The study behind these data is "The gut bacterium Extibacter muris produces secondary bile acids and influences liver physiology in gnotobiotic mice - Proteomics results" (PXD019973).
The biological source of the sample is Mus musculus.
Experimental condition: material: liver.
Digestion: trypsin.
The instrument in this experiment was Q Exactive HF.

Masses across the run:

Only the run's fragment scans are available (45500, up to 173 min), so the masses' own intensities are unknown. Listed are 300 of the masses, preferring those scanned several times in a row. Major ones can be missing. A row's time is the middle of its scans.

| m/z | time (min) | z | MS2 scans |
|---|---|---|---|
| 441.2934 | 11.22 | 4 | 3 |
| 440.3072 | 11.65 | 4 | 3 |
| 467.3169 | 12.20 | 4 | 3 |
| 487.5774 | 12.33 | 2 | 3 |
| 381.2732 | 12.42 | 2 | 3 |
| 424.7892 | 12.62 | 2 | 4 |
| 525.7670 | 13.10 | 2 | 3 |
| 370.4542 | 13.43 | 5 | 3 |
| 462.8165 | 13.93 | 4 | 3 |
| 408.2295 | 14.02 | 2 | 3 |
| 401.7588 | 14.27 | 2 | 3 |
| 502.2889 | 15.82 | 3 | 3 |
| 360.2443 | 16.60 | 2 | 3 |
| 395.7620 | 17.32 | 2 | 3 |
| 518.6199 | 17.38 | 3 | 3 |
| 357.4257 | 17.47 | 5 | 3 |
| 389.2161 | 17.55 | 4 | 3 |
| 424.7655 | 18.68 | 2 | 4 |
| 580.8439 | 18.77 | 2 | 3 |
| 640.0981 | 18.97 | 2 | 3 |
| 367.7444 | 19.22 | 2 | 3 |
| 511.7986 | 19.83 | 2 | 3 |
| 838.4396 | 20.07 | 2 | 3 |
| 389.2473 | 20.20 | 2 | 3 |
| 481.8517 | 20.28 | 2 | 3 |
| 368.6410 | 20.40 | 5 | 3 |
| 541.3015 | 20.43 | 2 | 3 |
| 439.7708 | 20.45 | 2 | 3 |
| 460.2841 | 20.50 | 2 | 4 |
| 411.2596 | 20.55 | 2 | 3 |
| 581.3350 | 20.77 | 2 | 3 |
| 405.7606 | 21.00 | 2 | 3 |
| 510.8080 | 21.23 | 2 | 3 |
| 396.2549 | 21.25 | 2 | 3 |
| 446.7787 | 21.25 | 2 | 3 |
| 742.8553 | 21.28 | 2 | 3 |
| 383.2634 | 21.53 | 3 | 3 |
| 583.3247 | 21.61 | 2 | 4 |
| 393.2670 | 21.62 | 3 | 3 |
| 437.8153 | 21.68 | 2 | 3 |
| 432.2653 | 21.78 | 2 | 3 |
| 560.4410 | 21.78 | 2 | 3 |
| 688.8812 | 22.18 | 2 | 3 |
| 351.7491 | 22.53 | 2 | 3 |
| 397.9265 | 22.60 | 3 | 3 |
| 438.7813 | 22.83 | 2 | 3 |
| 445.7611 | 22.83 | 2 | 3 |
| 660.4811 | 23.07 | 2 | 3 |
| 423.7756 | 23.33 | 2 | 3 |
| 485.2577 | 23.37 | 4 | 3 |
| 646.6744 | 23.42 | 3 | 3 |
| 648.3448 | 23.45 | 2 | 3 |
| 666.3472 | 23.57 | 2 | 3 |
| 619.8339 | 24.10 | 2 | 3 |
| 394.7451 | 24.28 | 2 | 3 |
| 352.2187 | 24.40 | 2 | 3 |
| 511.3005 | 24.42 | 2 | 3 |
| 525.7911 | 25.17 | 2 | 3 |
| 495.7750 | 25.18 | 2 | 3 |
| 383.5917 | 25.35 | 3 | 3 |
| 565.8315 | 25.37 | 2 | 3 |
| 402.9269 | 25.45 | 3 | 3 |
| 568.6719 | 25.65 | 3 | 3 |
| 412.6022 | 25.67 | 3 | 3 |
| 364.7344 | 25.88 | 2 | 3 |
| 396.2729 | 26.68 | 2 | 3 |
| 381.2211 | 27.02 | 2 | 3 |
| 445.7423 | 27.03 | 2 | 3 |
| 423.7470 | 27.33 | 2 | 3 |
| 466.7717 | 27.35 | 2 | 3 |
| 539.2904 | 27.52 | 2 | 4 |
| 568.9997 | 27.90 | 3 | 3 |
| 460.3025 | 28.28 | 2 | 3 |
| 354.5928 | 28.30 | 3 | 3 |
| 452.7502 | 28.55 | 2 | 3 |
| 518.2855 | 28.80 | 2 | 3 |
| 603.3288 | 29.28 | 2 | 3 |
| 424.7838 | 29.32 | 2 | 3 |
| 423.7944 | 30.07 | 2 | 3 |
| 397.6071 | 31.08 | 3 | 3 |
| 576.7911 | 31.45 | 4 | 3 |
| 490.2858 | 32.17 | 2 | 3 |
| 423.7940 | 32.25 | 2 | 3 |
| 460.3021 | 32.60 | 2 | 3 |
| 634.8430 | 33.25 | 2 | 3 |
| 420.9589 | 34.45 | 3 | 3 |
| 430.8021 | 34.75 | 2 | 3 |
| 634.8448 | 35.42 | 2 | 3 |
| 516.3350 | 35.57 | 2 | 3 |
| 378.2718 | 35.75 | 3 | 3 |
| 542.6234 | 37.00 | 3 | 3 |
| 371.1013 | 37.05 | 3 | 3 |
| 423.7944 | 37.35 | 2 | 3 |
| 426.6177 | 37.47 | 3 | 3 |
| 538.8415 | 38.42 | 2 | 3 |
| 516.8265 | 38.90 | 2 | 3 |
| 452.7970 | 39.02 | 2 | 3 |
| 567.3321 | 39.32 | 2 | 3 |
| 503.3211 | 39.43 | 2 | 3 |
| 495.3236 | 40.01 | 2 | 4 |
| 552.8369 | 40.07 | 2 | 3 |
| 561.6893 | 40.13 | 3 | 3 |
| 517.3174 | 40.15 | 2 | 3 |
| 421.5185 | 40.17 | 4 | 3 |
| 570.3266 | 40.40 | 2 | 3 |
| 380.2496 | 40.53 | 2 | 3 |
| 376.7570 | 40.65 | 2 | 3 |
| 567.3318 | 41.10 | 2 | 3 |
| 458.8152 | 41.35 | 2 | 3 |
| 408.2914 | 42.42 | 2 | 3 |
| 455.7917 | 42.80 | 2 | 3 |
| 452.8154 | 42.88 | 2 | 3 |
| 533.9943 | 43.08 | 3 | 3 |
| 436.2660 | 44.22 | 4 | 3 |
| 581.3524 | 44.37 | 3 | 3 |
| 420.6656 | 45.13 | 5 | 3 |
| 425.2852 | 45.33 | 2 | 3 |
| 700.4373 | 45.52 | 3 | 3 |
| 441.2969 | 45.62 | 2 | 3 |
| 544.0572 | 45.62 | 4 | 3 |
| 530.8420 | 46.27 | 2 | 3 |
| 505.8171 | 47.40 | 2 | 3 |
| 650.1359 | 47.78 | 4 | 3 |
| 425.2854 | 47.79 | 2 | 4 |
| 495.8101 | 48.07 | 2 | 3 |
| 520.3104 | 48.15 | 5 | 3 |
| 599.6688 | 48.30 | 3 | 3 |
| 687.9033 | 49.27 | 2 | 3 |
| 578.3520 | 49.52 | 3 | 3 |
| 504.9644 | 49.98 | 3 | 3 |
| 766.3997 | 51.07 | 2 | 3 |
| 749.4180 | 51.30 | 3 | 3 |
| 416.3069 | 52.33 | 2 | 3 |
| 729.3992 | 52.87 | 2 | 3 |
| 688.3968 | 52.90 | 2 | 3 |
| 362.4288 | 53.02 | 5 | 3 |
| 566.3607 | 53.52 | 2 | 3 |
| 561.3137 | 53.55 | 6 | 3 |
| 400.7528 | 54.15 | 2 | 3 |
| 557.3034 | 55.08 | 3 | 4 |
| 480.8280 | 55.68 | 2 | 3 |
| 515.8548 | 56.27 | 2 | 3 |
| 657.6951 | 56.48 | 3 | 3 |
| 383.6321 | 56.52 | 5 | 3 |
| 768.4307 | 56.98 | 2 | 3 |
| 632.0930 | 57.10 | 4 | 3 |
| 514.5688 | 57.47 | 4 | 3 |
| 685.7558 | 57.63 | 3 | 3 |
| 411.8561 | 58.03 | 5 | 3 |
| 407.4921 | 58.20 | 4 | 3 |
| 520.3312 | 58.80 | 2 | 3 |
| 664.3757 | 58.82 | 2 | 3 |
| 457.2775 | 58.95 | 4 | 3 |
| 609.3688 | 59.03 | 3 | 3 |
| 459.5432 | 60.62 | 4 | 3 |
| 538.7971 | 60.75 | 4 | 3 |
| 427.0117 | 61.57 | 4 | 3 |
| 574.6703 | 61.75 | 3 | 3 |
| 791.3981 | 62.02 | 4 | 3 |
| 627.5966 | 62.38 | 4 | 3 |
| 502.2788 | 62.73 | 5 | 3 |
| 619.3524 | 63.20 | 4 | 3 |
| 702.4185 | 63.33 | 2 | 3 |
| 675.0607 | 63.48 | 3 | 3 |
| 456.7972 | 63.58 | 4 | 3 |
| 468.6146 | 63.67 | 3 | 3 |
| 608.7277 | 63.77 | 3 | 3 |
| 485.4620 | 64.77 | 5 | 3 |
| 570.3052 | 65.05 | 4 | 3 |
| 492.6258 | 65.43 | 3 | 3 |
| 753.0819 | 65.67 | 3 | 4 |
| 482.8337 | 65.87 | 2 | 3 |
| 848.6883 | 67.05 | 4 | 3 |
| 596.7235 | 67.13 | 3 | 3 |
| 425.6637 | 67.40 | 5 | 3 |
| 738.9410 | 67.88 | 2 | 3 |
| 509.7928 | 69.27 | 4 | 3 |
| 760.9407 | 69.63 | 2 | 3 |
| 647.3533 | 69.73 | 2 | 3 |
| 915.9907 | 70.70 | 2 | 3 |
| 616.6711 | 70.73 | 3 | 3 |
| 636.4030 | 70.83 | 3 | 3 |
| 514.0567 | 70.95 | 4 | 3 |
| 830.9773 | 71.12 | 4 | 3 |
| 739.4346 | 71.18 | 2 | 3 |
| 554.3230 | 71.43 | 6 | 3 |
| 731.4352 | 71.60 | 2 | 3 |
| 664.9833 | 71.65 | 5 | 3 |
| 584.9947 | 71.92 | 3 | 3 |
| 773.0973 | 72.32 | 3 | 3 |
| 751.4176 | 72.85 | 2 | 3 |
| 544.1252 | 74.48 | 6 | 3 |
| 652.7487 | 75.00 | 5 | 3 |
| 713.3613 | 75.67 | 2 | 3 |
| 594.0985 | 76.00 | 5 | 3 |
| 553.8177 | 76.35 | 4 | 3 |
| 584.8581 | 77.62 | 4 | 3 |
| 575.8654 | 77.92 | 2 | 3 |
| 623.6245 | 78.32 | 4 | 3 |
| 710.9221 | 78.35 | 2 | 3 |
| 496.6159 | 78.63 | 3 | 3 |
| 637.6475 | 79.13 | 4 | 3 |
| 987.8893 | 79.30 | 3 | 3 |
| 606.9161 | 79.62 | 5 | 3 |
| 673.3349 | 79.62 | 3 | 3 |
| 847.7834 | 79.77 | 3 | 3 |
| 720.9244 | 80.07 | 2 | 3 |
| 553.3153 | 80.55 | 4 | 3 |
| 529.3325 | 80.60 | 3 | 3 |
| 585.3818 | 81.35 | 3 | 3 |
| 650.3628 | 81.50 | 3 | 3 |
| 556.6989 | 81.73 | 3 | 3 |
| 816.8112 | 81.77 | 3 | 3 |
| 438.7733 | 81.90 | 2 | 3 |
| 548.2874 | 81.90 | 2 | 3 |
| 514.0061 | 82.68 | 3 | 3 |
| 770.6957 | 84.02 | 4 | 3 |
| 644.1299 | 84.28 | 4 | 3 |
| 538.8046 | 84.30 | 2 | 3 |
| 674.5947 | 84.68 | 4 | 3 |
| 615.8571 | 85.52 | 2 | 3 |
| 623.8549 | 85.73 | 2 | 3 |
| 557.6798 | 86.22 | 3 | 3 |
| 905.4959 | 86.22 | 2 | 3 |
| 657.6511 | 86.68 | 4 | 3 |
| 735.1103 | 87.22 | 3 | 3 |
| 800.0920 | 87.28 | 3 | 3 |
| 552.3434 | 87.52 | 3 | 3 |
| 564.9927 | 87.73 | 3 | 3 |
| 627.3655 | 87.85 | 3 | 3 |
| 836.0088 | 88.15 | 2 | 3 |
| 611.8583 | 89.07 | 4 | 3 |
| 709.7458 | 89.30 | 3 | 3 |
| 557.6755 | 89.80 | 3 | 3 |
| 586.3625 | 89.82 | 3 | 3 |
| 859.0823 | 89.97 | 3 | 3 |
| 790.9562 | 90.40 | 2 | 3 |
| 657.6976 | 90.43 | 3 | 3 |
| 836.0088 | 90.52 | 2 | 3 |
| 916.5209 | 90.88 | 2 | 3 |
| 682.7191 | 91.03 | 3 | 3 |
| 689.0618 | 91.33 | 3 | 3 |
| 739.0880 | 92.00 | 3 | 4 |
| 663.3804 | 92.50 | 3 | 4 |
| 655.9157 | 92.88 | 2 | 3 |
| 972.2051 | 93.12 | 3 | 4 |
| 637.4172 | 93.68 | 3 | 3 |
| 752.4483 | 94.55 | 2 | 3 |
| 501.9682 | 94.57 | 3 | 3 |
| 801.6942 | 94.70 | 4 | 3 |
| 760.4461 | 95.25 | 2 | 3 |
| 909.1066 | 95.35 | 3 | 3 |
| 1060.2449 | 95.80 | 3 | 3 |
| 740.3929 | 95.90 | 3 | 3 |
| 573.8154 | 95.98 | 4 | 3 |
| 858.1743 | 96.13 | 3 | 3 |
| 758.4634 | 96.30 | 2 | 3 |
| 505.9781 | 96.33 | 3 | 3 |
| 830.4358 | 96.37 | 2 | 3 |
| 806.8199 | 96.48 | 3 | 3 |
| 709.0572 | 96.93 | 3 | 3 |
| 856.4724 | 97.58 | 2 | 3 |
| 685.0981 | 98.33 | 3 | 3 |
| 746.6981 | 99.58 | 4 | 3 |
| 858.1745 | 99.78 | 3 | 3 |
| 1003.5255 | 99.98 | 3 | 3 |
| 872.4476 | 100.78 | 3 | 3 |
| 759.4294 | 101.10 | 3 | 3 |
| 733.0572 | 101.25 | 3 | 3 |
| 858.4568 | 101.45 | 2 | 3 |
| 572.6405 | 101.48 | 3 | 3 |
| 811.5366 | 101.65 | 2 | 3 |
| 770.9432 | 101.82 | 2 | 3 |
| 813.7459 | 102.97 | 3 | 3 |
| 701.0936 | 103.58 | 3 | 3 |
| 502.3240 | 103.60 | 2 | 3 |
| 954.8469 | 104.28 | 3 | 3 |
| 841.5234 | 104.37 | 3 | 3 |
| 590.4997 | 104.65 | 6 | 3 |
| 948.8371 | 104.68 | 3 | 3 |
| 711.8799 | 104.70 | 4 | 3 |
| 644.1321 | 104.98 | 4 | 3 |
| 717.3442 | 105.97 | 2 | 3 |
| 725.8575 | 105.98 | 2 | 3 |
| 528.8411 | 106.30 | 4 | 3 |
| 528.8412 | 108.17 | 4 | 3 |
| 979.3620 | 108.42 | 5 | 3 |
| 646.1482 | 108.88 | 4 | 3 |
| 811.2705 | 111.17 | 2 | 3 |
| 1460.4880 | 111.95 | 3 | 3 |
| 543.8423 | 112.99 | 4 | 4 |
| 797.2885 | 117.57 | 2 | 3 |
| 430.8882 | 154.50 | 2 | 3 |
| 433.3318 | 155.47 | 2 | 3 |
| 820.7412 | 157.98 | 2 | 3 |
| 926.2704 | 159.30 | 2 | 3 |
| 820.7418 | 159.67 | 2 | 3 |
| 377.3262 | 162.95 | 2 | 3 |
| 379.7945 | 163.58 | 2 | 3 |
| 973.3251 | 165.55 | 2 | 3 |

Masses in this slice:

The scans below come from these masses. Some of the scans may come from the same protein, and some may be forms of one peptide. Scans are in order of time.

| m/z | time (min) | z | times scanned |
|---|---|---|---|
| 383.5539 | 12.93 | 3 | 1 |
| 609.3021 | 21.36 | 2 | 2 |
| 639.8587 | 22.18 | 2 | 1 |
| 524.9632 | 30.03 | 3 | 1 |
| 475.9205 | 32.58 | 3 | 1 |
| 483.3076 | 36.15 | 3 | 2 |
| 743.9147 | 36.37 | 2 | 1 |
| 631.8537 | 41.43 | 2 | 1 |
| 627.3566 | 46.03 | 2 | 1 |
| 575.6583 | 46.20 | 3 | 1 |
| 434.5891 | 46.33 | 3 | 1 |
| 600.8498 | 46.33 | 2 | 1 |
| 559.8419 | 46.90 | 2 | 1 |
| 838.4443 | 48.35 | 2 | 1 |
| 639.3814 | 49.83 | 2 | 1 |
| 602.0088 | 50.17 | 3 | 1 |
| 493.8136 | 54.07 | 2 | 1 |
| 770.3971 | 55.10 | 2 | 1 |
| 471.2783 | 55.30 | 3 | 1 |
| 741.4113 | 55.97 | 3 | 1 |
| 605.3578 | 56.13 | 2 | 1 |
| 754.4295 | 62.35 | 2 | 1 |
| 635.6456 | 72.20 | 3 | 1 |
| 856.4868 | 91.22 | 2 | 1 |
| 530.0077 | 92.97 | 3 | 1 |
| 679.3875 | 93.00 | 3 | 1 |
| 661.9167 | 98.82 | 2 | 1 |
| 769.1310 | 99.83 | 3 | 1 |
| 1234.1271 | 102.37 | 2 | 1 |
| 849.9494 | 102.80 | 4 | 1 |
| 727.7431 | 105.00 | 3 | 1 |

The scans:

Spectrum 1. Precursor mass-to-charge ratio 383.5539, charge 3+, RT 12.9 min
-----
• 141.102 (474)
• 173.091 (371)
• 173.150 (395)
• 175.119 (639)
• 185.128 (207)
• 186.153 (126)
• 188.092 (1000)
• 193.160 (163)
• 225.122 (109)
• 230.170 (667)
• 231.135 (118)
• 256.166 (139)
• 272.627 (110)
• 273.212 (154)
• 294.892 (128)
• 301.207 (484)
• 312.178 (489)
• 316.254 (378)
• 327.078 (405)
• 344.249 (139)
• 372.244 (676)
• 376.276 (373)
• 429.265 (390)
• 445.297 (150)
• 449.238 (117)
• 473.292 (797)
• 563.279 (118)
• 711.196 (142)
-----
Fragment assignments:
- 175.12: y1 +R
- 312.18: y2 +H
- 449.24: y3 +H
- 225.12: y3(2+)
- 563.28: y4 +N
- 301.21: b1 +(+229.16)-A
- 372.24: b2 +A
- 473.29: b3 +T
- 273.21: a1
- 344.25: a2
- 445.30: a3
- 173.09: internal-AT
- 230.17: intact tag
Candidate: (+229.16)-AATINHHR
Chance of being right: 99%
Alternative assignments: nothing close

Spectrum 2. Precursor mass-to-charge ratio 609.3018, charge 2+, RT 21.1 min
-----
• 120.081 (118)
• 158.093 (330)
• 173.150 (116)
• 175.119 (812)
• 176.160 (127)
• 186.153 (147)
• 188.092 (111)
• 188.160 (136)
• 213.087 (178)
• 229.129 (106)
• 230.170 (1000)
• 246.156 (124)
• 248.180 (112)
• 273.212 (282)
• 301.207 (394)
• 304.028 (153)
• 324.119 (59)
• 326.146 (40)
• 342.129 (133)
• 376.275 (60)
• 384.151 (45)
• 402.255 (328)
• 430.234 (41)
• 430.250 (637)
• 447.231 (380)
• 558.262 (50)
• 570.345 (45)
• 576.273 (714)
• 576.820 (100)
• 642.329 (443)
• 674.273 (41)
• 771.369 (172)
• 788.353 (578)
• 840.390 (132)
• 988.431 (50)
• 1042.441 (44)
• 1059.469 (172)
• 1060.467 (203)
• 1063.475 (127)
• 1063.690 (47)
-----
Fragment assignments:
- 175.12: y1 +R
- 246.16: y2 +A
- 447.23: y4 +SN
- 576.27: y5 +E
- 788.35: y7 +PD
- 301.21: b1 +(+229.16)-A
- 430.25: b2 +E
- 642.33: b4 +PD
- 771.37: b5 +E
- 158.09: y1-17
- 229.13: y2-17
- 558.26: y5-18
- 674.27: y6-17
- 840.39: b6-18
- 273.21: a1
- 402.26: a2
- 213.09: internal-PD
- 324.12: internal-EPD-18
- 342.13: internal-EPD
- 230.17: intact tag
Candidate: (+229.16)-AEPDESNAR
Chance of being right: 99%
Alternative assignments: nothing close

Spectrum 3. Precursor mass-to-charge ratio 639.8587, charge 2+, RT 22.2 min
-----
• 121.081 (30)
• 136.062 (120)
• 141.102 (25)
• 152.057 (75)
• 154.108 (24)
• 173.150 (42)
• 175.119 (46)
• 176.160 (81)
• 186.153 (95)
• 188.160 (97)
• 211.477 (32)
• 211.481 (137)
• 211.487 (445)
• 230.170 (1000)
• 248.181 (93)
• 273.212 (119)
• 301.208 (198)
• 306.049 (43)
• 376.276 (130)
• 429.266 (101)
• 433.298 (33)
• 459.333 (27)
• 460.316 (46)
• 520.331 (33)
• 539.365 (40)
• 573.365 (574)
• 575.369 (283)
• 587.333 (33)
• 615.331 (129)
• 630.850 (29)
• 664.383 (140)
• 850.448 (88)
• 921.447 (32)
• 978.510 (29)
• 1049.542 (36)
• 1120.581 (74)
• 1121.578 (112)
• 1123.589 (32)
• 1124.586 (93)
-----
Fragment assignments:
- 376.28: y1 +K(+229.16)
- 520.33: y3 +GS
- 664.38: y5 +GS
- 850.45: y7 +GE
- 978.51: y8 +Q
- 301.21: b1 +(+229.16)-A
- 429.27: b2 +Q
- 615.33: b4 +GE
- 273.21: a1
- 587.33: a4
- 630.85: precursor-18(2+)
- 230.17: intact tag
Candidate: (+229.16)-AQGEGSGSK(+229.16)
Chance of being right: 98%
Alternative assignments: nothing close

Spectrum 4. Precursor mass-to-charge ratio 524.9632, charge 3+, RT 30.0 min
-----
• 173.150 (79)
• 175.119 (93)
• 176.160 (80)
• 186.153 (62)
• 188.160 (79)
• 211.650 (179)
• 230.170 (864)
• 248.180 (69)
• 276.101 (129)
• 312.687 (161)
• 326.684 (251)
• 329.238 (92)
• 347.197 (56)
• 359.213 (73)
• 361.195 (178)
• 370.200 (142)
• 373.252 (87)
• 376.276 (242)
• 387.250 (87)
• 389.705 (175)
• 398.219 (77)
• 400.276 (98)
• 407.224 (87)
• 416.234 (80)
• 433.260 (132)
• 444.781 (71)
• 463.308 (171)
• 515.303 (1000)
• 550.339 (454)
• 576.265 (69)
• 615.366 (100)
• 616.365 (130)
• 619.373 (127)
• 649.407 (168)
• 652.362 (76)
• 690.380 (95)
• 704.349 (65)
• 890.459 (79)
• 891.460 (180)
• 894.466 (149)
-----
Fragment assignments:
- 376.28: y1 +K(+229.16)
- 463.31: y2 +S
- 550.34: y3 +S
- 649.41: y4 +V
- 329.24: b1 +(+229.16)-V
- 400.28: b2 +A
- 515.30: b3 +D
- 652.36: b4 +H
- 326.68: b4(2+)
- 370.20: b5(2+) +S
- 361.20: b5-18(2+)
- 389.71: b6-18(2+)
- 230.17: intact tag
Candidate: (+229.16)-VADHSGQVSSK(+229.16)
Chance of being right: 99%
Alternative assignments: nothing close

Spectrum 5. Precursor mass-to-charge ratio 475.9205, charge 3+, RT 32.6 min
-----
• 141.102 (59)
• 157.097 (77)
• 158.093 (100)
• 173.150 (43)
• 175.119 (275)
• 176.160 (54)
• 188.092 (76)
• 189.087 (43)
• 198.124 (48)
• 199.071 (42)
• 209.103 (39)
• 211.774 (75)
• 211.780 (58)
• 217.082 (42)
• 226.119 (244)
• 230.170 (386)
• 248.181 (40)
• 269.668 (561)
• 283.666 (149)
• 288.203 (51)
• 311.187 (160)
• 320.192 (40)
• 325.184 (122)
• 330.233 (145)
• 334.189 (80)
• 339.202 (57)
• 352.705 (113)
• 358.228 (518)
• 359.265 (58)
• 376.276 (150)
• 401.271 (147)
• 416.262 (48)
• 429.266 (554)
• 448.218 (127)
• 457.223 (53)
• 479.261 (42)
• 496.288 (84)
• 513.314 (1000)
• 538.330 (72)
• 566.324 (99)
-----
Fragment assignments:
- 175.12: y1 +R
- 288.20: y2 +L
- 416.26: y3 +Q
- 513.31: y4 +P
- 358.23: b1 +(+229.16)-Q
- 429.27: b2 +A
- 566.32: b3 +H
- 283.67: b3(2+)
- 334.19: b4(2+) +T
- 457.22: b6(2+) +MD
- 158.09: y1-17
- 496.29: y4-17
- 325.18: b4-18(2+)
- 448.22: b6-18(2+)
- 330.23: a1
- 401.27: a2
- 538.33: a3
- 198.12: internal-PQ-28
- 209.10: internal-AH
- 226.12: internal-PQ
- 339.20: internal-PQL
- 230.17: intact tag
Candidate: (+229.16)-QAHTMDPQLR
Chance of being right: 99%
Alternative assignments: nothing close

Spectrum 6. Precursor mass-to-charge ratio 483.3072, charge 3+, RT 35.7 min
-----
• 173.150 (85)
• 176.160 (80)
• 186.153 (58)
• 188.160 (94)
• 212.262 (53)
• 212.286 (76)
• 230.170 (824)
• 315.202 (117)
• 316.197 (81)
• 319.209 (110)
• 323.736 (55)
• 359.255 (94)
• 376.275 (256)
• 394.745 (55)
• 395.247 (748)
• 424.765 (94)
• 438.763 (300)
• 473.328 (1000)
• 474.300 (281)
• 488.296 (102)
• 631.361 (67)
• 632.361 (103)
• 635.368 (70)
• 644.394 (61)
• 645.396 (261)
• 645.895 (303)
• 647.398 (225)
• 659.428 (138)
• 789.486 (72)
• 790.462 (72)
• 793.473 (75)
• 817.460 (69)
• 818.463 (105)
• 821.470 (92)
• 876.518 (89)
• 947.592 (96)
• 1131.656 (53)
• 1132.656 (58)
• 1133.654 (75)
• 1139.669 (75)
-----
Fragment assignments:
- 376.28: y1 +K(+229.16)
- 473.33: y2 +P
- 659.43: y4 +SV
- 789.49: b3 +(+229.16)-SK(+229.16)D
- 395.25: b3(2+)
- 876.52: b4 +S
- 438.76: b4(2+)
- 488.30: b5(2+) +V
- 230.17: intact tag
Candidate: (+229.16)-SK(+229.16)DSVPK(+229.16)
Chance of being right: 98%
Alternative assignments: nothing close

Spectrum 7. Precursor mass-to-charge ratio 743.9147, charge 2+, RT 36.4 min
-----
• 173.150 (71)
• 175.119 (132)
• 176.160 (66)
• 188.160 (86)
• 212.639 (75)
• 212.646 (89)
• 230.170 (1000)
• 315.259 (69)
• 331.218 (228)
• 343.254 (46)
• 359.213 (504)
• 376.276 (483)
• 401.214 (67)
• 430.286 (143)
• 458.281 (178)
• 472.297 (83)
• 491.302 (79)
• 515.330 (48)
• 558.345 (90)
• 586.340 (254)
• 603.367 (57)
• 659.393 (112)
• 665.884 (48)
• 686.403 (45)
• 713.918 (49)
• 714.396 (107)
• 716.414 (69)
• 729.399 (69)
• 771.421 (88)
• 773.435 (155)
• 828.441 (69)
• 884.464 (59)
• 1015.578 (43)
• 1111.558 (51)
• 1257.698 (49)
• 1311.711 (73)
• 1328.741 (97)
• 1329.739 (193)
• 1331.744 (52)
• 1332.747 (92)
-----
Fragment assignments:
- 376.28: y1 +K(+229.16)
- 491.30: y2 +D
- 659.39: y4 +PA
- 716.41: y5 +G
- 773.44: y6 +G
- 359.21: b1 +(+229.16)-E
- 458.28: b2 +V
- 586.34: b3 +Q
- 714.40: b4 +Q
- 771.42: b5 +G
- 828.44: b6 +G
- 1111.56: b9 +PAD
- 884.46: y7-17
- 331.22: a1
- 430.29: a2
- 558.35: a3
- 686.40: a4
- 230.17: intact tag
Candidate: (+229.16)-EVQQGGPADK(+229.16)
Chance of being right: 99%
Alternative assignments: nothing close

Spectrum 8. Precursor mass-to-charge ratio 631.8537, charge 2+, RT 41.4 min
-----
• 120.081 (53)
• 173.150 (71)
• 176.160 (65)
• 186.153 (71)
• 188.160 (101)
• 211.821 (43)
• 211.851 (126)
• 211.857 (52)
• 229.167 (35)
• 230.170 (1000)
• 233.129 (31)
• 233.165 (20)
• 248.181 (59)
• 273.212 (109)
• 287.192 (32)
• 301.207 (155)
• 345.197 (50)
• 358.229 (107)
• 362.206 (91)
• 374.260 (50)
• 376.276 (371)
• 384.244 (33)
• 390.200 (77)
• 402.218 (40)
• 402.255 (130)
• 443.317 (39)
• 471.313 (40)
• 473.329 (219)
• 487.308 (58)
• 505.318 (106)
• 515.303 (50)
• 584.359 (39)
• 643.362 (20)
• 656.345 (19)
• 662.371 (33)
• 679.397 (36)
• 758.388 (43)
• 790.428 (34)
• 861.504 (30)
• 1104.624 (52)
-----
Fragment assignments:
- 376.28: y1 +K(+229.16)
- 505.32: y2 +E
- 345.20: b1 +(+229.16)-D
- 402.22: b2 +G
- 515.30: b3 +L
- 643.36: b4 +Q
- 758.39: b5 +N(+0.98)
- 487.31: a3
- 230.17: intact tag
Candidate: (+229.16)-DGLQN(+0.98)EK(+229.16)
Chance of being right: 99%
Alternative assignments: nothing close

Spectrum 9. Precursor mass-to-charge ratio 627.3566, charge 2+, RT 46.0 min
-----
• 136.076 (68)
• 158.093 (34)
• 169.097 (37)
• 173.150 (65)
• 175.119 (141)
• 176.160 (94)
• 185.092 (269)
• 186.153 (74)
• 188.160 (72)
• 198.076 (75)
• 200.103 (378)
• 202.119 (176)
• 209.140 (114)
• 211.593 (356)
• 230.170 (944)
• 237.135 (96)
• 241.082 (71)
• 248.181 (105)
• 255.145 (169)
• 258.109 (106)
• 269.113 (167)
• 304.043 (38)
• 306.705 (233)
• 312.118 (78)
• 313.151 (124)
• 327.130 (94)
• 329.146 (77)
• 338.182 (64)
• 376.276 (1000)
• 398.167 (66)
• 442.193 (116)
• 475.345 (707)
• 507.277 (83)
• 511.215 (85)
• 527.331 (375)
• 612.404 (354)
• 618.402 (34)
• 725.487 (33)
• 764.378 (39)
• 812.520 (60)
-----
Fragment assignments:
- 376.28: y1 +K(+229.16)
- 475.35: y2 +V
- 612.40: y3 +H
- 725.49: y4 +L
- 812.52: y5 +S
- 185.09: b2 +(+42.01)-AA
- 313.15: b3 +Q
- 442.19: b4 +E
- 511.22: b5-18
- 329.15: internal-AQE
- 338.18: internal-SLH
- 230.17: intact tag
Candidate: (+42.01)-AAQESLHVK(+229.16)
Chance of being right: 99%
Alternative assignments: nothing close

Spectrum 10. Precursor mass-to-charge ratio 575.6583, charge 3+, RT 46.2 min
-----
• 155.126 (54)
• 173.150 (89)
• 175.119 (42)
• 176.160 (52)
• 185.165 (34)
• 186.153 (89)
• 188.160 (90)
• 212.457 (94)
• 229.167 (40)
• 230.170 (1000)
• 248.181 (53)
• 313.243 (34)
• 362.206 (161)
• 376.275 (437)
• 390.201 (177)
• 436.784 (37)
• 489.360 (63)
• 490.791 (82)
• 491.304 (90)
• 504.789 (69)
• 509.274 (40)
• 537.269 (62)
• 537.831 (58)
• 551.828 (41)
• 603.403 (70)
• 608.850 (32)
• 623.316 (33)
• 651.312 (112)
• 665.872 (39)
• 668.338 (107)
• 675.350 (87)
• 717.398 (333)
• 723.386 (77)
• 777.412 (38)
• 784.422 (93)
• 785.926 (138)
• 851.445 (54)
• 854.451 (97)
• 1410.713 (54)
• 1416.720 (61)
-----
Fragment assignments:
- 376.28: y1 +K(+229.16)
- 491.30: y2 +D
- 717.40: y4 +PE
- 537.83: y5(2+) +K(+229.16)
- 390.20: b1 +(+229.16)-C(+57.02)
- 537.27: b2 +F
- 651.31: b3 +N
- 504.79: b4(2+) +K(+229.16)
- 675.35: b7(2+) +PED
- 362.21: a1
- 509.27: a2
- 623.32: a3
- 230.17: intact tag
Candidate: (+229.16)-C(+57.02)FNK(+229.16)PEDK(+229.16)
Chance of being right: 99%
Alternative assignments: nothing close

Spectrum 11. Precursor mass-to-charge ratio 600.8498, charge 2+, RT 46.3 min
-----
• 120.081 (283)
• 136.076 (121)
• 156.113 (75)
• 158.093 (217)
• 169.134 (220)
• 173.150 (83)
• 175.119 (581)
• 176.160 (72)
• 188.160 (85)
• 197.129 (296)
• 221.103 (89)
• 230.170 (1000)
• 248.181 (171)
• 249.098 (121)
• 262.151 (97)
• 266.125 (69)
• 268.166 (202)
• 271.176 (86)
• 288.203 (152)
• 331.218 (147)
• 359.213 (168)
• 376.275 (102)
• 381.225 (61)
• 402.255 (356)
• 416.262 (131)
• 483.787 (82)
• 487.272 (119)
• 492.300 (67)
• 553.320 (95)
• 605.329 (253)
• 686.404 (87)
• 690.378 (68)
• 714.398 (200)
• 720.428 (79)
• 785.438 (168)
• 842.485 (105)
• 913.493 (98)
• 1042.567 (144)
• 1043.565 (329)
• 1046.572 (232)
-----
Fragment assignments:
- 175.12: y1 +R
- 288.20: y2 +L
- 416.26: y3 +Q
- 842.49: y7
- 359.21: b1 +(+229.16)-E
- 487.27: b2 +Q
- 714.40: b4 +NL
- 785.44: b5 +A
- 913.49: b6 +Q
- 158.09: y1-17
- 271.18: y2-17
- 331.22: a1
- 686.40: a4
- 230.17: intact tag
Candidate: (+229.16)-EQNLAQLR
Chance of being right: 99%
Alternative assignments: nothing close

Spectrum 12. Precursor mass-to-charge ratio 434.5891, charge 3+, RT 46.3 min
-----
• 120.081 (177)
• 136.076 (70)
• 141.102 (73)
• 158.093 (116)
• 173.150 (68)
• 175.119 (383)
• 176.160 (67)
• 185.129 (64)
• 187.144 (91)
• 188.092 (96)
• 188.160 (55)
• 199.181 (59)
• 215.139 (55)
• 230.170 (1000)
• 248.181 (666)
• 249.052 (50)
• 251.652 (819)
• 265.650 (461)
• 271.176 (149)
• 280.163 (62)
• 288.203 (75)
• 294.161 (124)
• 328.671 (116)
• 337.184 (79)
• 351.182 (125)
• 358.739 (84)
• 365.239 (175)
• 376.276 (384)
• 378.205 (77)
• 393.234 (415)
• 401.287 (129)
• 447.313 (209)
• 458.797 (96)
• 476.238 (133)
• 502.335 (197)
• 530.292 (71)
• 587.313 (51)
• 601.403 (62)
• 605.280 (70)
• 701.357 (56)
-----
Fragment assignments:
- 175.12: y1 +R
- 288.20: y2 +L
- 401.29: y3 +L
- 502.34: y4 +T
- 601.40: y5 +V
- 393.23: b1 +(+229.16)-Y
- 530.29: b2 +H
- 265.65: b2(2+)
- 587.31: b3 +G
- 294.16: b3(2+)
- 701.36: b4 +N
- 351.18: b4(2+)
- 158.09: y1-17
- 271.18: y2-17
- 365.24: a1
- 136.08: Imm-Y
- 230.17: intact tag
Candidate: (+229.16)-YHGNVTLLR
Chance of being right: 99%
Alternative assignments: nothing close

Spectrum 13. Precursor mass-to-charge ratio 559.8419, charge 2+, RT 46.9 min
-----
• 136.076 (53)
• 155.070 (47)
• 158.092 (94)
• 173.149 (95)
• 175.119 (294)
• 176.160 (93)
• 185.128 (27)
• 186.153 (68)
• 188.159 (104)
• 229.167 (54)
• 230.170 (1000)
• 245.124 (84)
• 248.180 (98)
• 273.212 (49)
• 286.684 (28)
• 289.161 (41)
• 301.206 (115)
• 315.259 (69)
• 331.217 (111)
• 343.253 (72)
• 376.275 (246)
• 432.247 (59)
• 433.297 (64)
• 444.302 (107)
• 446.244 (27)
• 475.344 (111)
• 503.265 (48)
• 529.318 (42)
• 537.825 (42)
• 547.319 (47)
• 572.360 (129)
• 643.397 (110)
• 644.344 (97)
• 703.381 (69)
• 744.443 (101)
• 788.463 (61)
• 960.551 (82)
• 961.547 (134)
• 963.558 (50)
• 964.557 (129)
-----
Fragment assignments:
- 175.12: y1 +R
- 547.32: y5
- 788.46: y7 +IQ
- 331.22: b1 +(+229.16)-T
- 444.30: b2 +I
- 572.36: b3 +Q
- 643.40: b4 +A
- 744.44: b5 +T
- 158.09: y1-17
- 245.12: y2-17
- 230.17: intact tag
Candidate: (+229.16)-TIQATLSR
Chance of being right: 99%
Alternative assignments: nothing close

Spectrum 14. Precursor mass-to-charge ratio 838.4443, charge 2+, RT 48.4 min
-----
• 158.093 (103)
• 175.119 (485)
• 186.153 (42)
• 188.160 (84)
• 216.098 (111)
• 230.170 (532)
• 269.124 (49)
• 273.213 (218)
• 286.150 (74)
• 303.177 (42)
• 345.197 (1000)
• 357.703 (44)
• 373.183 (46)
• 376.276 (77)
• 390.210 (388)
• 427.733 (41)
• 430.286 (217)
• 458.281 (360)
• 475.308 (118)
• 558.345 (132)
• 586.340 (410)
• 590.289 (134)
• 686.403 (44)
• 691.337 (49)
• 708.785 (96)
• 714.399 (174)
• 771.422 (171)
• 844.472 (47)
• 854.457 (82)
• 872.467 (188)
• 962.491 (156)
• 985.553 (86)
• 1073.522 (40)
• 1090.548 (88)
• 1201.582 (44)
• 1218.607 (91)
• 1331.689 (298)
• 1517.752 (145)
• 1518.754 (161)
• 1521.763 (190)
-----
Fragment assignments:
- 175.12: y1 +R
- 303.18: y2 +Q
- 390.21: y3 +S
- 590.29: y5 +AE
- 691.34: y6 +T
- 962.49: y9 +GTL
- 1090.55: y10 +Q
- 1218.61: y11 +Q
- 1331.69: y12 +L
- 345.20: b1 +(+229.16)-D
- 458.28: b2 +L
- 586.34: b3 +Q
- 714.40: b4 +Q
- 771.42: b5 +G
- 872.47: b6 +T
- 985.55: b7 +L
- 158.09: y1-17
- 286.15: y2-17
- 373.18: y3-17
- 1073.52: y10-17
- 1201.58: y11-17
- 854.46: b6-18
- 430.29: a2
- 558.35: a3
- 686.40: a4
- 844.47: a6
- 216.10: internal-SQ
- 230.17: intact tag
Candidate: (+229.16)-DLQQGTLTAESQR
Chance of being right: 99%
Alternative assignments: nothing close

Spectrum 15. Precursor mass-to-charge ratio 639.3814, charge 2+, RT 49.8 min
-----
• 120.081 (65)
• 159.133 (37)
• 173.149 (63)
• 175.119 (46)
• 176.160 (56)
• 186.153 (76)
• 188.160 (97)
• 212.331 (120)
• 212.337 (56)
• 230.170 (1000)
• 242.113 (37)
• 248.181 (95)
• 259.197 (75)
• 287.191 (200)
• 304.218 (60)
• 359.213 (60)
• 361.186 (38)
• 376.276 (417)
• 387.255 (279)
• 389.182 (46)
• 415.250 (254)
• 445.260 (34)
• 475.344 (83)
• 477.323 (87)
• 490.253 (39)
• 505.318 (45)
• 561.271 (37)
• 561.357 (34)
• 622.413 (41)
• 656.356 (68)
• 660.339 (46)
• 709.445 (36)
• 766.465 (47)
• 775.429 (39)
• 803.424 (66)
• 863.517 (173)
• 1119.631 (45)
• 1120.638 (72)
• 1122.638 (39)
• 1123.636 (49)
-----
Fragment assignments:
- 376.28: y1 +K(+229.16)
- 475.34: y2 +V
- 622.41: y3 +F
- 709.45: y4 +S
- 766.47: y5 +G
- 863.52: y6 +P
- 287.19: b1 +(+229.16)-G
- 415.25: b2 +Q
- 656.36: b5 +PGS
- 803.42: b6 +F
- 259.20: a1
- 387.26: a2
- 775.43: a6
- 242.11: internal-PGS
- 389.18: internal-PGSF
- 120.08: Imm-F
- 230.17: intact tag
Candidate: (+229.16)-GQPGSFVK(+229.16)
Chance of being right: 90%
Alternative assignments: nothing close

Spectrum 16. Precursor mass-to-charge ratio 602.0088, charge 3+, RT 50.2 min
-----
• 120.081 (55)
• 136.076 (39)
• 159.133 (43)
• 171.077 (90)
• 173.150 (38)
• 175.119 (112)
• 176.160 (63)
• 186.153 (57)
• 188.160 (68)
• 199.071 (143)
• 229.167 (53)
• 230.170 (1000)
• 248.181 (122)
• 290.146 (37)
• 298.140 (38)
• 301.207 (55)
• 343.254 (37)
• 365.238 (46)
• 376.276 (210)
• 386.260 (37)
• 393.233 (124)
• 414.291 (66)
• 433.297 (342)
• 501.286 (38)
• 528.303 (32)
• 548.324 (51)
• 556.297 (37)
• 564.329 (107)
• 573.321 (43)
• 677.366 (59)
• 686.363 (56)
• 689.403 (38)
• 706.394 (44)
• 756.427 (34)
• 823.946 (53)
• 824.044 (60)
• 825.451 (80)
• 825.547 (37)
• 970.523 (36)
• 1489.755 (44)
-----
Fragment assignments:
- 376.28: y1 +K(+229.16)
- 433.30: y2 +G
- 548.32: y3 +N(+0.98)
- 677.37: y4 +E
- 706.39: y8(2+)
- 393.23: b1 +(+229.16)-Y
- 556.30: b2 +Y
- 564.33: b5(2+) +K(+229.16)VD
- 686.36: b7(2+) +EN(+0.98)
- 365.24: a1
- 528.30: a2
- 136.08: Imm-Y
- 230.17: intact tag
Candidate: (+229.16)-YYK(+229.16)VDEN(+0.98)GK(+229.16)
Chance of being right: 99%
Alternative assignments: nothing close

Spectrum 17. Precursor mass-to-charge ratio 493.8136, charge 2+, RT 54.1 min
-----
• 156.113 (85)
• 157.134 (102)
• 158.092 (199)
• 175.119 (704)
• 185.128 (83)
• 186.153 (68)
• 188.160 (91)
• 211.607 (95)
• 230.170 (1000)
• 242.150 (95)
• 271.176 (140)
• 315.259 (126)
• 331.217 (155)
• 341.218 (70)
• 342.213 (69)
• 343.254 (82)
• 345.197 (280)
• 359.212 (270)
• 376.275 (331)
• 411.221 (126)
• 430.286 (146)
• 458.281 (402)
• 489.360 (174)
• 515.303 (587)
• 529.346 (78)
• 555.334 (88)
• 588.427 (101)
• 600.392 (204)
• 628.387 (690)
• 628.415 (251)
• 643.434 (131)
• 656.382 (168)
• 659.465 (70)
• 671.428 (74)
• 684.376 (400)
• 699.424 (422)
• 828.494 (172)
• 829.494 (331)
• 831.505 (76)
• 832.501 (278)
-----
Fragment assignments:
- 175.12: y1 +R
- 529.35: y5
- 628.42: y6 +V
- 359.21: b1 +(+229.16)-E
- 458.28: b2 +V
- 515.30: b3 +G
- 628.39: b4 +L
- 699.42: b5 +A
- 158.09: y1-17
- 271.18: y2-17
- 342.21: y3-17
- 331.22: a1
- 430.29: a2
- 600.39: a4
- 671.43: a5
- 157.13: internal-LA-28
- 185.13: internal-LA
- 242.15: internal-GLA
- 341.22: internal-VGLA
- 230.17: intact tag
Candidate: (+229.16)-EVGLAIR
Chance of being right: 99%
Alternative assignments: nothing close

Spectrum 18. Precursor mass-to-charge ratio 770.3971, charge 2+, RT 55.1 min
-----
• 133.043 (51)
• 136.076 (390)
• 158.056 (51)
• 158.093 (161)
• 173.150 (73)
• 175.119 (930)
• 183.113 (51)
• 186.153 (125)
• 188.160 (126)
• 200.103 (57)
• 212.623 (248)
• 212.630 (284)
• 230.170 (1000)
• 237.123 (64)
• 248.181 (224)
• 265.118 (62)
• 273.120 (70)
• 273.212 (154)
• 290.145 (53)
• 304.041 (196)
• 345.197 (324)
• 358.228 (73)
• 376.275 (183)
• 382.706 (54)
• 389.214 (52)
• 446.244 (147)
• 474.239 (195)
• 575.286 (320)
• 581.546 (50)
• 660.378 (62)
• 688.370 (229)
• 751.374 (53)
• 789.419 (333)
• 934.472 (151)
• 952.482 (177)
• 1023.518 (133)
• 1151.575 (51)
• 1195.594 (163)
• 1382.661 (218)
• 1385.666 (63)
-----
Fragment assignments:
- 175.12: y1 +R
- 290.15: y2 +D
- 389.21: y3 +V
- 751.37: y6 +YAQ
- 1195.59: y10
- 345.20: b1 +(+229.16)-D
- 474.24: b2 +E
- 575.29: b3 +T
- 688.37: b4 +L
- 789.42: b5 +T
- 952.48: b6 +Y
- 1023.52: b7 +A
- 1151.58: b8 +Q
- 158.09: y1-17
- 273.12: y2-17
- 934.47: b6-18
- 446.24: a2
- 660.38: a4
- 200.10: internal-AQ
- 237.12: internal-TY-28
- 265.12: internal-TY
- 136.08: Imm-Y
- 230.17: intact tag
Candidate: (+229.16)-DETLTYAQVDR
Chance of being right: 99%
Alternative assignments: nothing close

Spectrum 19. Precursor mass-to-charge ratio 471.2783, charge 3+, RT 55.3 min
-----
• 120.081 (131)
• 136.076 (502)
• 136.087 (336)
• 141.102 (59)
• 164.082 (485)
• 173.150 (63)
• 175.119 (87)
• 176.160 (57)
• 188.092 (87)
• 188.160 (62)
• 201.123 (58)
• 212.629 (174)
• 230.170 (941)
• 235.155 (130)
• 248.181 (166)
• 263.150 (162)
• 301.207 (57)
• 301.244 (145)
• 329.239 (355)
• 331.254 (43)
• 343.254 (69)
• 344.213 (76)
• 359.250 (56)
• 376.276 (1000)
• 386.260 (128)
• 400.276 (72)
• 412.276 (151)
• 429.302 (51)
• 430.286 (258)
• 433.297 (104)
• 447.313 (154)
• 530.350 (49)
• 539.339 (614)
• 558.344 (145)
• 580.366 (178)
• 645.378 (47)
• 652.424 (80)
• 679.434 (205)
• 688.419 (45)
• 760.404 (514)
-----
Fragment assignments:
- 376.28: y1 +K(+229.16)
- 539.34: y2 +Y
- 652.42: y3 +L
- 329.24: b1 +(+229.16)-V
- 430.29: b2 +T
- 558.34: b3 +Q
- 645.38: b4 +S
- 760.40: b5 +D
- 359.25: y1-17
- 412.28: b2-18
- 301.24: a1
- 530.35: a3
- 136.08: Imm-Y
- 230.17: intact tag
Candidate: (+229.16)-VTQSDLYK(+229.16)
Chance of being right: 99%
Alternative assignments: nothing close

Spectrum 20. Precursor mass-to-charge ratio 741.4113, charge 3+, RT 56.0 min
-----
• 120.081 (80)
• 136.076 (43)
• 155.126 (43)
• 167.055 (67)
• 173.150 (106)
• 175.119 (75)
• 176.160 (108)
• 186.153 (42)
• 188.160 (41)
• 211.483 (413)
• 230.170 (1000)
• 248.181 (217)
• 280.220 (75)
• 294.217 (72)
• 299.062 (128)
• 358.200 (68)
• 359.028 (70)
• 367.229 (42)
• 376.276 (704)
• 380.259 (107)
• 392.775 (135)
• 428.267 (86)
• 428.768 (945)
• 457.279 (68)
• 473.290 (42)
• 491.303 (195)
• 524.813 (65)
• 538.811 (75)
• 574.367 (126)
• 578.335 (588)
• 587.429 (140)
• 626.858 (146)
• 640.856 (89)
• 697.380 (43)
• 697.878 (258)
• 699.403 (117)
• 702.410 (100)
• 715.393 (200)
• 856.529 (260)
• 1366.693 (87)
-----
Fragment assignments:
- 376.28: y1 +K(+229.16)
- 491.30: y2 +D
- 578.34: y3 +S
- 715.39: y4 +H
- 358.20: y4(2+)
- 1366.69: y10
- 587.43: b1 +(+229.16)-K(+229.16)
- 294.22: b1(2+)
- 856.53: b4 +GPN(+0.98)
- 428.77: b4(2+)
- 457.28: b5(2+) +G
- 538.81: b6(2+) +Y
- 640.86: b8(2+) +GF
- 697.88: b9(2+) +N
- 473.29: y2-18
- 697.38: y4-18
- 120.08: Imm-F
- 136.08: Imm-Y
- 230.17: intact tag
Candidate: (+229.16)-K(+229.16)GPN(+0.98)GYGFNLHSDK(+229.16)
Chance of being right: 98%
Alternative assignments: nothing close

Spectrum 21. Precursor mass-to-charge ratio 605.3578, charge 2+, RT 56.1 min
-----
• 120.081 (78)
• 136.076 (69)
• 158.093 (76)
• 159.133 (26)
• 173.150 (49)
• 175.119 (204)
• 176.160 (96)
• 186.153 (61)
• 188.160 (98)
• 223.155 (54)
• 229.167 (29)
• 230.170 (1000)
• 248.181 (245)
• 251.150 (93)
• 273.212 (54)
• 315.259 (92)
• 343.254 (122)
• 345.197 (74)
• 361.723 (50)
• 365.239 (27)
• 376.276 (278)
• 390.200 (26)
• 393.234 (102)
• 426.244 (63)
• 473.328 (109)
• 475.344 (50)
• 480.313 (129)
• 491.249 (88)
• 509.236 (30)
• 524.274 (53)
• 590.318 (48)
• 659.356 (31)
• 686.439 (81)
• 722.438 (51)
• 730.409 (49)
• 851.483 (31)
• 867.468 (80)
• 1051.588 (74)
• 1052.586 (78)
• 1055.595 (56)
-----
Fragment assignments:
- 175.12: y1 +R
- 730.41: y6
- 867.47: y7 +H
- 343.25: b1 +(+229.16)-I
- 480.31: b2 +H
- 722.44: b4 +LE
- 361.72: b4(2+)
- 851.48: b5 +E
- 426.24: b5(2+)
- 158.09: y1-17
- 315.26: a1
- 509.24: internal-HLEE
- 230.17: intact tag
Candidate: (+229.16)-IHLEELAR
Chance of being right: 90%
Alternative assignments: nothing close

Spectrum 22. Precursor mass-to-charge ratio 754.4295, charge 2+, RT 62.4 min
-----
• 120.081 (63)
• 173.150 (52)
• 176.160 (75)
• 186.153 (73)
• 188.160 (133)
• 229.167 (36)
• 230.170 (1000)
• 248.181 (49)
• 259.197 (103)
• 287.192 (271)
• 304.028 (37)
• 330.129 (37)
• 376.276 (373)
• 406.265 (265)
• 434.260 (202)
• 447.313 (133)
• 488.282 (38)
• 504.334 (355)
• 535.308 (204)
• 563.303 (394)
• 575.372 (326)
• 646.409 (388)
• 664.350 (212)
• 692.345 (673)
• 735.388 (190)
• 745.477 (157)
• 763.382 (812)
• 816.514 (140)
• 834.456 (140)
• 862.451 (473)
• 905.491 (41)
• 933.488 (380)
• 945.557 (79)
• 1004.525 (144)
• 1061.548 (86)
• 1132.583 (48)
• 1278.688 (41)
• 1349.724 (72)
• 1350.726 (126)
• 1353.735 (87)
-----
Fragment assignments:
- 376.28: y1 +K(+229.16)
- 447.31: y2 +A
- 504.33: y3 +G
- 575.37: y4 +A
- 646.41: y5 +A
- 745.48: y6 +V
- 816.51: y7 +A
- 945.56: y8 +E
- 287.19: b1 +(+229.16)-G
- 434.26: b2 +F
- 563.30: b3 +E
- 692.35: b4 +E
- 763.38: b5 +A
- 862.45: b6 +V
- 933.49: b7 +A
- 1004.53: b8 +A
- 1061.55: b9 +G
- 1132.58: b10 +A
- 259.20: a1
- 406.27: a2
- 535.31: a3
- 664.35: a4
- 735.39: a5
- 834.46: a6
- 905.49: a7
- 330.13: internal-EEA
- 120.08: Imm-F
- 230.17: intact tag
Candidate: (+229.16)-GFEEAVAAGAK(+229.16)
Chance of being right: 99%
Alternative assignments: nothing close

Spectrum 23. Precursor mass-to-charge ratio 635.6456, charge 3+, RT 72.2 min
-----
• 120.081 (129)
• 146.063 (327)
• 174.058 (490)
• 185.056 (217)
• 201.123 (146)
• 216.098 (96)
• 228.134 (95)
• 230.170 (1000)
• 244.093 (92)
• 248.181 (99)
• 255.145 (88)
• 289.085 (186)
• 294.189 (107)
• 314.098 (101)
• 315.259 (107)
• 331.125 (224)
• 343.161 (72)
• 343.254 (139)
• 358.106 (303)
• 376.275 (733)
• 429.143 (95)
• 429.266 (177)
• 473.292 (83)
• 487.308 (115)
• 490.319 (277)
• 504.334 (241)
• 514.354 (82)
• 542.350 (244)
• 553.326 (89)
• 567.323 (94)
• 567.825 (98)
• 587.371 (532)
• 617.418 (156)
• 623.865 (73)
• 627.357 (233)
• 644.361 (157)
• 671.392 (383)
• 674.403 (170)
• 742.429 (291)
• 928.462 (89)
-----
Fragment assignments:
- 376.28: y1 +K(+229.16)
- 490.32: y2 +N
- 587.37: y3 +P
- 294.19: y3(2+)
- 674.40: y4 +S
- 174.06: b1 +(+42.01)-M
- 289.09: b2 +D
- 473.29: y2-17
- 358.11: b3-18
- 429.14: b4-18
- 146.06: a1
- 331.13: internal-SQD
- 343.16: internal-DIN
- 230.17: intact tag
Candidate: (+42.01)-MDSASQDINLNSPNK(+229.16)
Chance of being right: 90%
Alternative assignments: nothing close

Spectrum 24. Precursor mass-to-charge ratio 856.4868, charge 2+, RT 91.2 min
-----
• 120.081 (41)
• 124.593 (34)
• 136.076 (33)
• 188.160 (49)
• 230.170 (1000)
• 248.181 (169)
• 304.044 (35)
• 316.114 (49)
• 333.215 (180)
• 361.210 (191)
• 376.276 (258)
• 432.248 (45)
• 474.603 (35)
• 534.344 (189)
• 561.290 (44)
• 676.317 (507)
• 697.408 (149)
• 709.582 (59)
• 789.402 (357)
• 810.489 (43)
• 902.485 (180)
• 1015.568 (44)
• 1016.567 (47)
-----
Fragment assignments:
- 376.28: y1 +K(+229.16)
- 534.34: y3 +GT
- 697.41: y4 +Y
- 810.49: y5 +L
- 361.21: b1 +(+229.16)-M
- 432.25: b2 +A
- 561.29: b3 +E
- 676.32: b4 +D
- 789.40: b5 +L
- 902.49: b6 +I
- 1015.57: b7 +L
- 333.22: a1
- 316.11: internal-AED
- 136.08: Imm-Y
- 230.17: intact tag
- 1016.57: b7+i
Candidate: (+229.16)-MAEDLILYGTK(+229.16)
Chance of being right: 99%
Alternative assignments: nothing close

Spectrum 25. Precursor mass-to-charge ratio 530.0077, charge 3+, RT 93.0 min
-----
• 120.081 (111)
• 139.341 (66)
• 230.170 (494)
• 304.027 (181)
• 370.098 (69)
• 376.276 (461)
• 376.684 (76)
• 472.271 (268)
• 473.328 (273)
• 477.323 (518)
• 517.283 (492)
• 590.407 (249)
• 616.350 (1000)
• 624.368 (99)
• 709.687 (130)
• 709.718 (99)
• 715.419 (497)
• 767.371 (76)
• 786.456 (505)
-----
Fragment assignments:
- 376.28: y1 +K(+229.16)
- 477.32: y2 +T
- 590.41: y3 +L
- 517.28: b3 +(+229.16)-SEA
- 616.35: b4 +V
- 715.42: b5 +V
- 786.46: b6 +A
- 230.17: intact tag
Candidate: (+229.16)-SEAVVAVLLTK(+229.16)
Chance of being right: 99%
Alternative assignments: nothing close

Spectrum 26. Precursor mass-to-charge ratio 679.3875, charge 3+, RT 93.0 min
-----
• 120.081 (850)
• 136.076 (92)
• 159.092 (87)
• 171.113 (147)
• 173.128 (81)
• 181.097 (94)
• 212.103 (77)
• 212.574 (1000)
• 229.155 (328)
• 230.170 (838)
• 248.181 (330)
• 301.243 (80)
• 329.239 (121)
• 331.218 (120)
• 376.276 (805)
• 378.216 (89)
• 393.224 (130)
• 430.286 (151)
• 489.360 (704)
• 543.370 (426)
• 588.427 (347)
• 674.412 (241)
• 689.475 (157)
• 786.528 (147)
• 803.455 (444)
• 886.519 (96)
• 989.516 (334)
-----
Fragment assignments:
- 376.28: y1 +K(+229.16)
- 489.36: y2 +I
- 588.43: y3 +V
- 689.48: y4 +T
- 786.53: y5 +P
- 329.24: b1 +(+229.16)-V
- 430.29: b2 +T
- 543.37: b3 +L
- 674.41: b4 +M
- 803.46: b5 +E
- 989.52: b7 +EG
- 301.24: a1
- 212.10: internal-NP
- 120.08: Imm-F
- 230.17: intact tag
Candidate: (+229.16)-VTLMEEGFNPTVIK(+229.16)
Chance of being right: 99%
Alternative assignments: nothing close

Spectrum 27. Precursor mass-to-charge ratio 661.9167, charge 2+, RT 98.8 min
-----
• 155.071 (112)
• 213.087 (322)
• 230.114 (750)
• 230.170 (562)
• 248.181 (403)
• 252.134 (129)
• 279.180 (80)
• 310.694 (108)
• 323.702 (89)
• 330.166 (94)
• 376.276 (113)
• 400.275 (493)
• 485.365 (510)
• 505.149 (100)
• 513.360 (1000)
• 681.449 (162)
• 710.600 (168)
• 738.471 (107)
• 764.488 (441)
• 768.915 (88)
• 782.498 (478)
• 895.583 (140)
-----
Fragment assignments:
- 230.11: y2 +PN
- 400.28: b2 +(+229.16)-LG
- 513.36: b3 +I
- 681.45: b5 +PA
- 782.50: b6 +T
- 895.58: b7 +I
- 213.09: y2-17
- 764.49: b6-18
- 485.37: a3
- 230.17: intact tag
Candidate: (+229.16)-LGIPATIVVPN
Chance of being right: 99%
Alternative assignments: nothing close

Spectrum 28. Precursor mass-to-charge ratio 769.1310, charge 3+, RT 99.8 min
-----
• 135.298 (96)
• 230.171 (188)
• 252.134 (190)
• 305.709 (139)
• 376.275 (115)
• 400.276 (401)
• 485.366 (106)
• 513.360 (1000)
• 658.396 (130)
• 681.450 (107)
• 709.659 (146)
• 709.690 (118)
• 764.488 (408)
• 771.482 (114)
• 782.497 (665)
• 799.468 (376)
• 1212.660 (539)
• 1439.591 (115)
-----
Relative to scan 27, the neutral mass is about 982.55 Da heavier. Recurring here: that scan's b2, b3, b5 and b6. Moved by the same mass: that scan's y2 to 1212.66 (y11 here).
Fragment assignments:
- 799.47: y7
- 1212.66: y11
- 400.28: b2 +(+229.16)-LG
- 513.36: b3 +I
- 681.45: b5 +PA
- 782.50: b6 +T
- 764.49: b6-18
- 485.37: a3
- 230.17: intact tag
Candidate: (+229.16)-LGIPATIVVPNTTPALTIER
Chance of being right: 90%
Alternative assignments: nothing close

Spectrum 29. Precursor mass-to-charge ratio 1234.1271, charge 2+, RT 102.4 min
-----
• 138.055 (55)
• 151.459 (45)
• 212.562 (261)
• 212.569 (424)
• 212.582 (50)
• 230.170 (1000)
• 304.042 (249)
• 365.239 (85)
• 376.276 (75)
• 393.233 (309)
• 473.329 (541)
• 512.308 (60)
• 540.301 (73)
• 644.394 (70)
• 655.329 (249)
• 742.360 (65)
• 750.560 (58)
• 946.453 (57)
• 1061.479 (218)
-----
Fragment assignments: nothing assigned
Candidate: unassigned

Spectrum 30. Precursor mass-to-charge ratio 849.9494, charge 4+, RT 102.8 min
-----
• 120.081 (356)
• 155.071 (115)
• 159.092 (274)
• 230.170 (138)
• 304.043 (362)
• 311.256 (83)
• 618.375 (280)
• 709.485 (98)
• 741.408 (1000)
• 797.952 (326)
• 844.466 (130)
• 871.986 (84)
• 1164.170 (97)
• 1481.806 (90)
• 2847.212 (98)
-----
Fragment assignments:
- 844.47: y8
- 618.38: b9(2+)
- 1481.81: b11 +MD
- 741.41: b11(2+)
- 797.95: b12(2+) +I
- 120.08: Imm-F
- 159.09: Imm-W
- 230.17: intact tag
Candidate: (+229.16)-VGRPNLQLQMDIFHWQIMDGNLTGNIR as its M+1 isotope
Chance of being right: 60%
Alternative assignments: something unlisted, probability 40%

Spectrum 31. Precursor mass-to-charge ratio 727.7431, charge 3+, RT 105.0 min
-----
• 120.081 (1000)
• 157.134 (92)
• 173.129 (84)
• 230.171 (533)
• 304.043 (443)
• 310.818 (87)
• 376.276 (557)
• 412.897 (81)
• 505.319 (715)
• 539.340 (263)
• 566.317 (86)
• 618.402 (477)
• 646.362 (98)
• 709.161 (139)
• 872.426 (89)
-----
Fragment assignments: nothing assigned
Candidate: unidentified

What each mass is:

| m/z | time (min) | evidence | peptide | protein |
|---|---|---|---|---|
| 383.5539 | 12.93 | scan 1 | (+229.16)-AATINHHR | Slc27a2 |
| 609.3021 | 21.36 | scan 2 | (+229.16)-AEPDESNAR | Ube2n |
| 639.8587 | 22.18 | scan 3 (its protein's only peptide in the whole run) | (+229.16)-AQGEGSGSK(+229.16) | Znf598 (rests on one peptide) |
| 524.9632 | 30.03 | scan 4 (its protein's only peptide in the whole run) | (+229.16)-VADHSGQVSSK(+229.16) | Commd6 (rests on one peptide) |
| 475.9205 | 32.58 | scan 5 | (+229.16)-QAHTMDPQLR | Fasn |
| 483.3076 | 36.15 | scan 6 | (+229.16)-SK(+229.16)DSVPK(+229.16) | Adh1 (or a close relative) |
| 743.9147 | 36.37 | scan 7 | (+229.16)-EVQQGGPADK(+229.16) | Pdzk1 |
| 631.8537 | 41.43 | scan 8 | (+229.16)-DGLQN(+0.98)EK(+229.16) | Hmgcl (or a close relative) |
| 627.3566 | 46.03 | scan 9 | (+42.01)-AAQESLHVK(+229.16) | Sds |
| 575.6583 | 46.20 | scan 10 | (+229.16)-C(+57.02)FNK(+229.16)PEDK(+229.16) | Rps27a |
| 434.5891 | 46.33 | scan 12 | (+229.16)-YHGNVTLLR | Fasn |
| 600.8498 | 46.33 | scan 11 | (+229.16)-EQNLAQLR | Acsf2 |
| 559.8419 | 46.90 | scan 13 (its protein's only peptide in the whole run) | (+229.16)-TIQATLSR | Pipox (rests on one peptide) |
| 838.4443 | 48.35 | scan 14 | (+229.16)-DLQQGTLTAESQR | Urad |
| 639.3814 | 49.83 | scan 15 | (+229.16)-GQPGSFVK(+229.16) | Pdzk1 |
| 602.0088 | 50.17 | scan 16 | (+229.16)-YYK(+229.16)VDEN(+0.98)GK(+229.16) | Rps27a |
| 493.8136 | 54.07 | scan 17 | (+229.16)-EVGLAIR | Akr1c6 (or a close relative) |
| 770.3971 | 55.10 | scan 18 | (+229.16)-DETLTYAQVDR | Slc27a2 |
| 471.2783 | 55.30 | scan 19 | (+229.16)-VTQSDLYK(+229.16) | Tpd52l2 |
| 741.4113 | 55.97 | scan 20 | (+229.16)-K(+229.16)GPN(+0.98)GYGFNLHSDK(+229.16) | Nherf1 |
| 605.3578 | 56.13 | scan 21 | (+229.16)-IHLEELAR | Pepd |
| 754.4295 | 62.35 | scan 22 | (+229.16)-GFEEAVAAGAK(+229.16) | Hmgcl |
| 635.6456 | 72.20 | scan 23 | (+42.01)-MDSASQDINLNSPNK(+229.16) | Tpd52l2 |
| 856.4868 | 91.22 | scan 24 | (+229.16)-MAEDLILYGTK(+229.16) | Asl |
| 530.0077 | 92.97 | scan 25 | (+229.16)-SEAVVAVLLTK(+229.16) | Fasn |
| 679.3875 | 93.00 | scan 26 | (+229.16)-VTLMEEGFNPTVIK(+229.16) | Slc27a2 |
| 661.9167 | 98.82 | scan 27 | (+229.16)-LGIPATIVVPN | Sds |
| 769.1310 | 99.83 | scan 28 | (+229.16)-LGIPATIVVPNTTPALTIER | Sds |
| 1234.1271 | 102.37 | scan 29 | unknown | - |
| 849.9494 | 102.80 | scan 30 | (+229.16)-VGRPNLQLQMDIFHWQIMDGNLTGNIR as its M+1 isotope (uncertain) | Hyi, if the peptide is right |
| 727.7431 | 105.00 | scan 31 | unknown | - |

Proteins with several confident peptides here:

- Scans 1, 18 and 26: 3 peptides of Long-chain fatty acid transport protein 2 (Slc27a2, O35488). These scans cover residues 76-86, 234-241 and 576-589 of its 620 residues.
- Scans 5, 12 and 25: 3 peptides of Fatty acid synthase (Fasn, P19096). These scans cover residues 71-80, 225-235 and 2432-2440 of its 2504 residues.
- Scans 7 and 15: 2 peptides of Na(+)/H(+) exchange regulatory cofactor NHE-RF3 (Pdzk1, Q9JIL4). These scans cover residues 397-414 of its 519 residues.
- Scans 8 and 22: 2 peptides of Hydroxymethylglutaryl-CoA lyase, mitochondrial (Hmgcl, P38060). These scans cover residues 42-48 and 112-122 of its 325 residues. 1 of the peptides could also come from a close relative.
- Scans 9, 27 and 28: 3 peptides of L-serine dehydratase/L-threonine deaminase (Sds, Q8VBT2). These scans cover residues 2-10 and 79-98 of its 327 residues.
- Scans 10 and 16: 2 peptides of Ubiquitin-ribosomal protein eS31 fusion protein (Rps27a, P62983). These scans cover residues 105-113 and 149-156 of its 156 residues.
- Scans 19 and 23: 2 peptides of Tumor protein D54 (Tpd52l2, Q9CYZ2). These scans cover residues 1-15 and 120-127 of its 220 residues.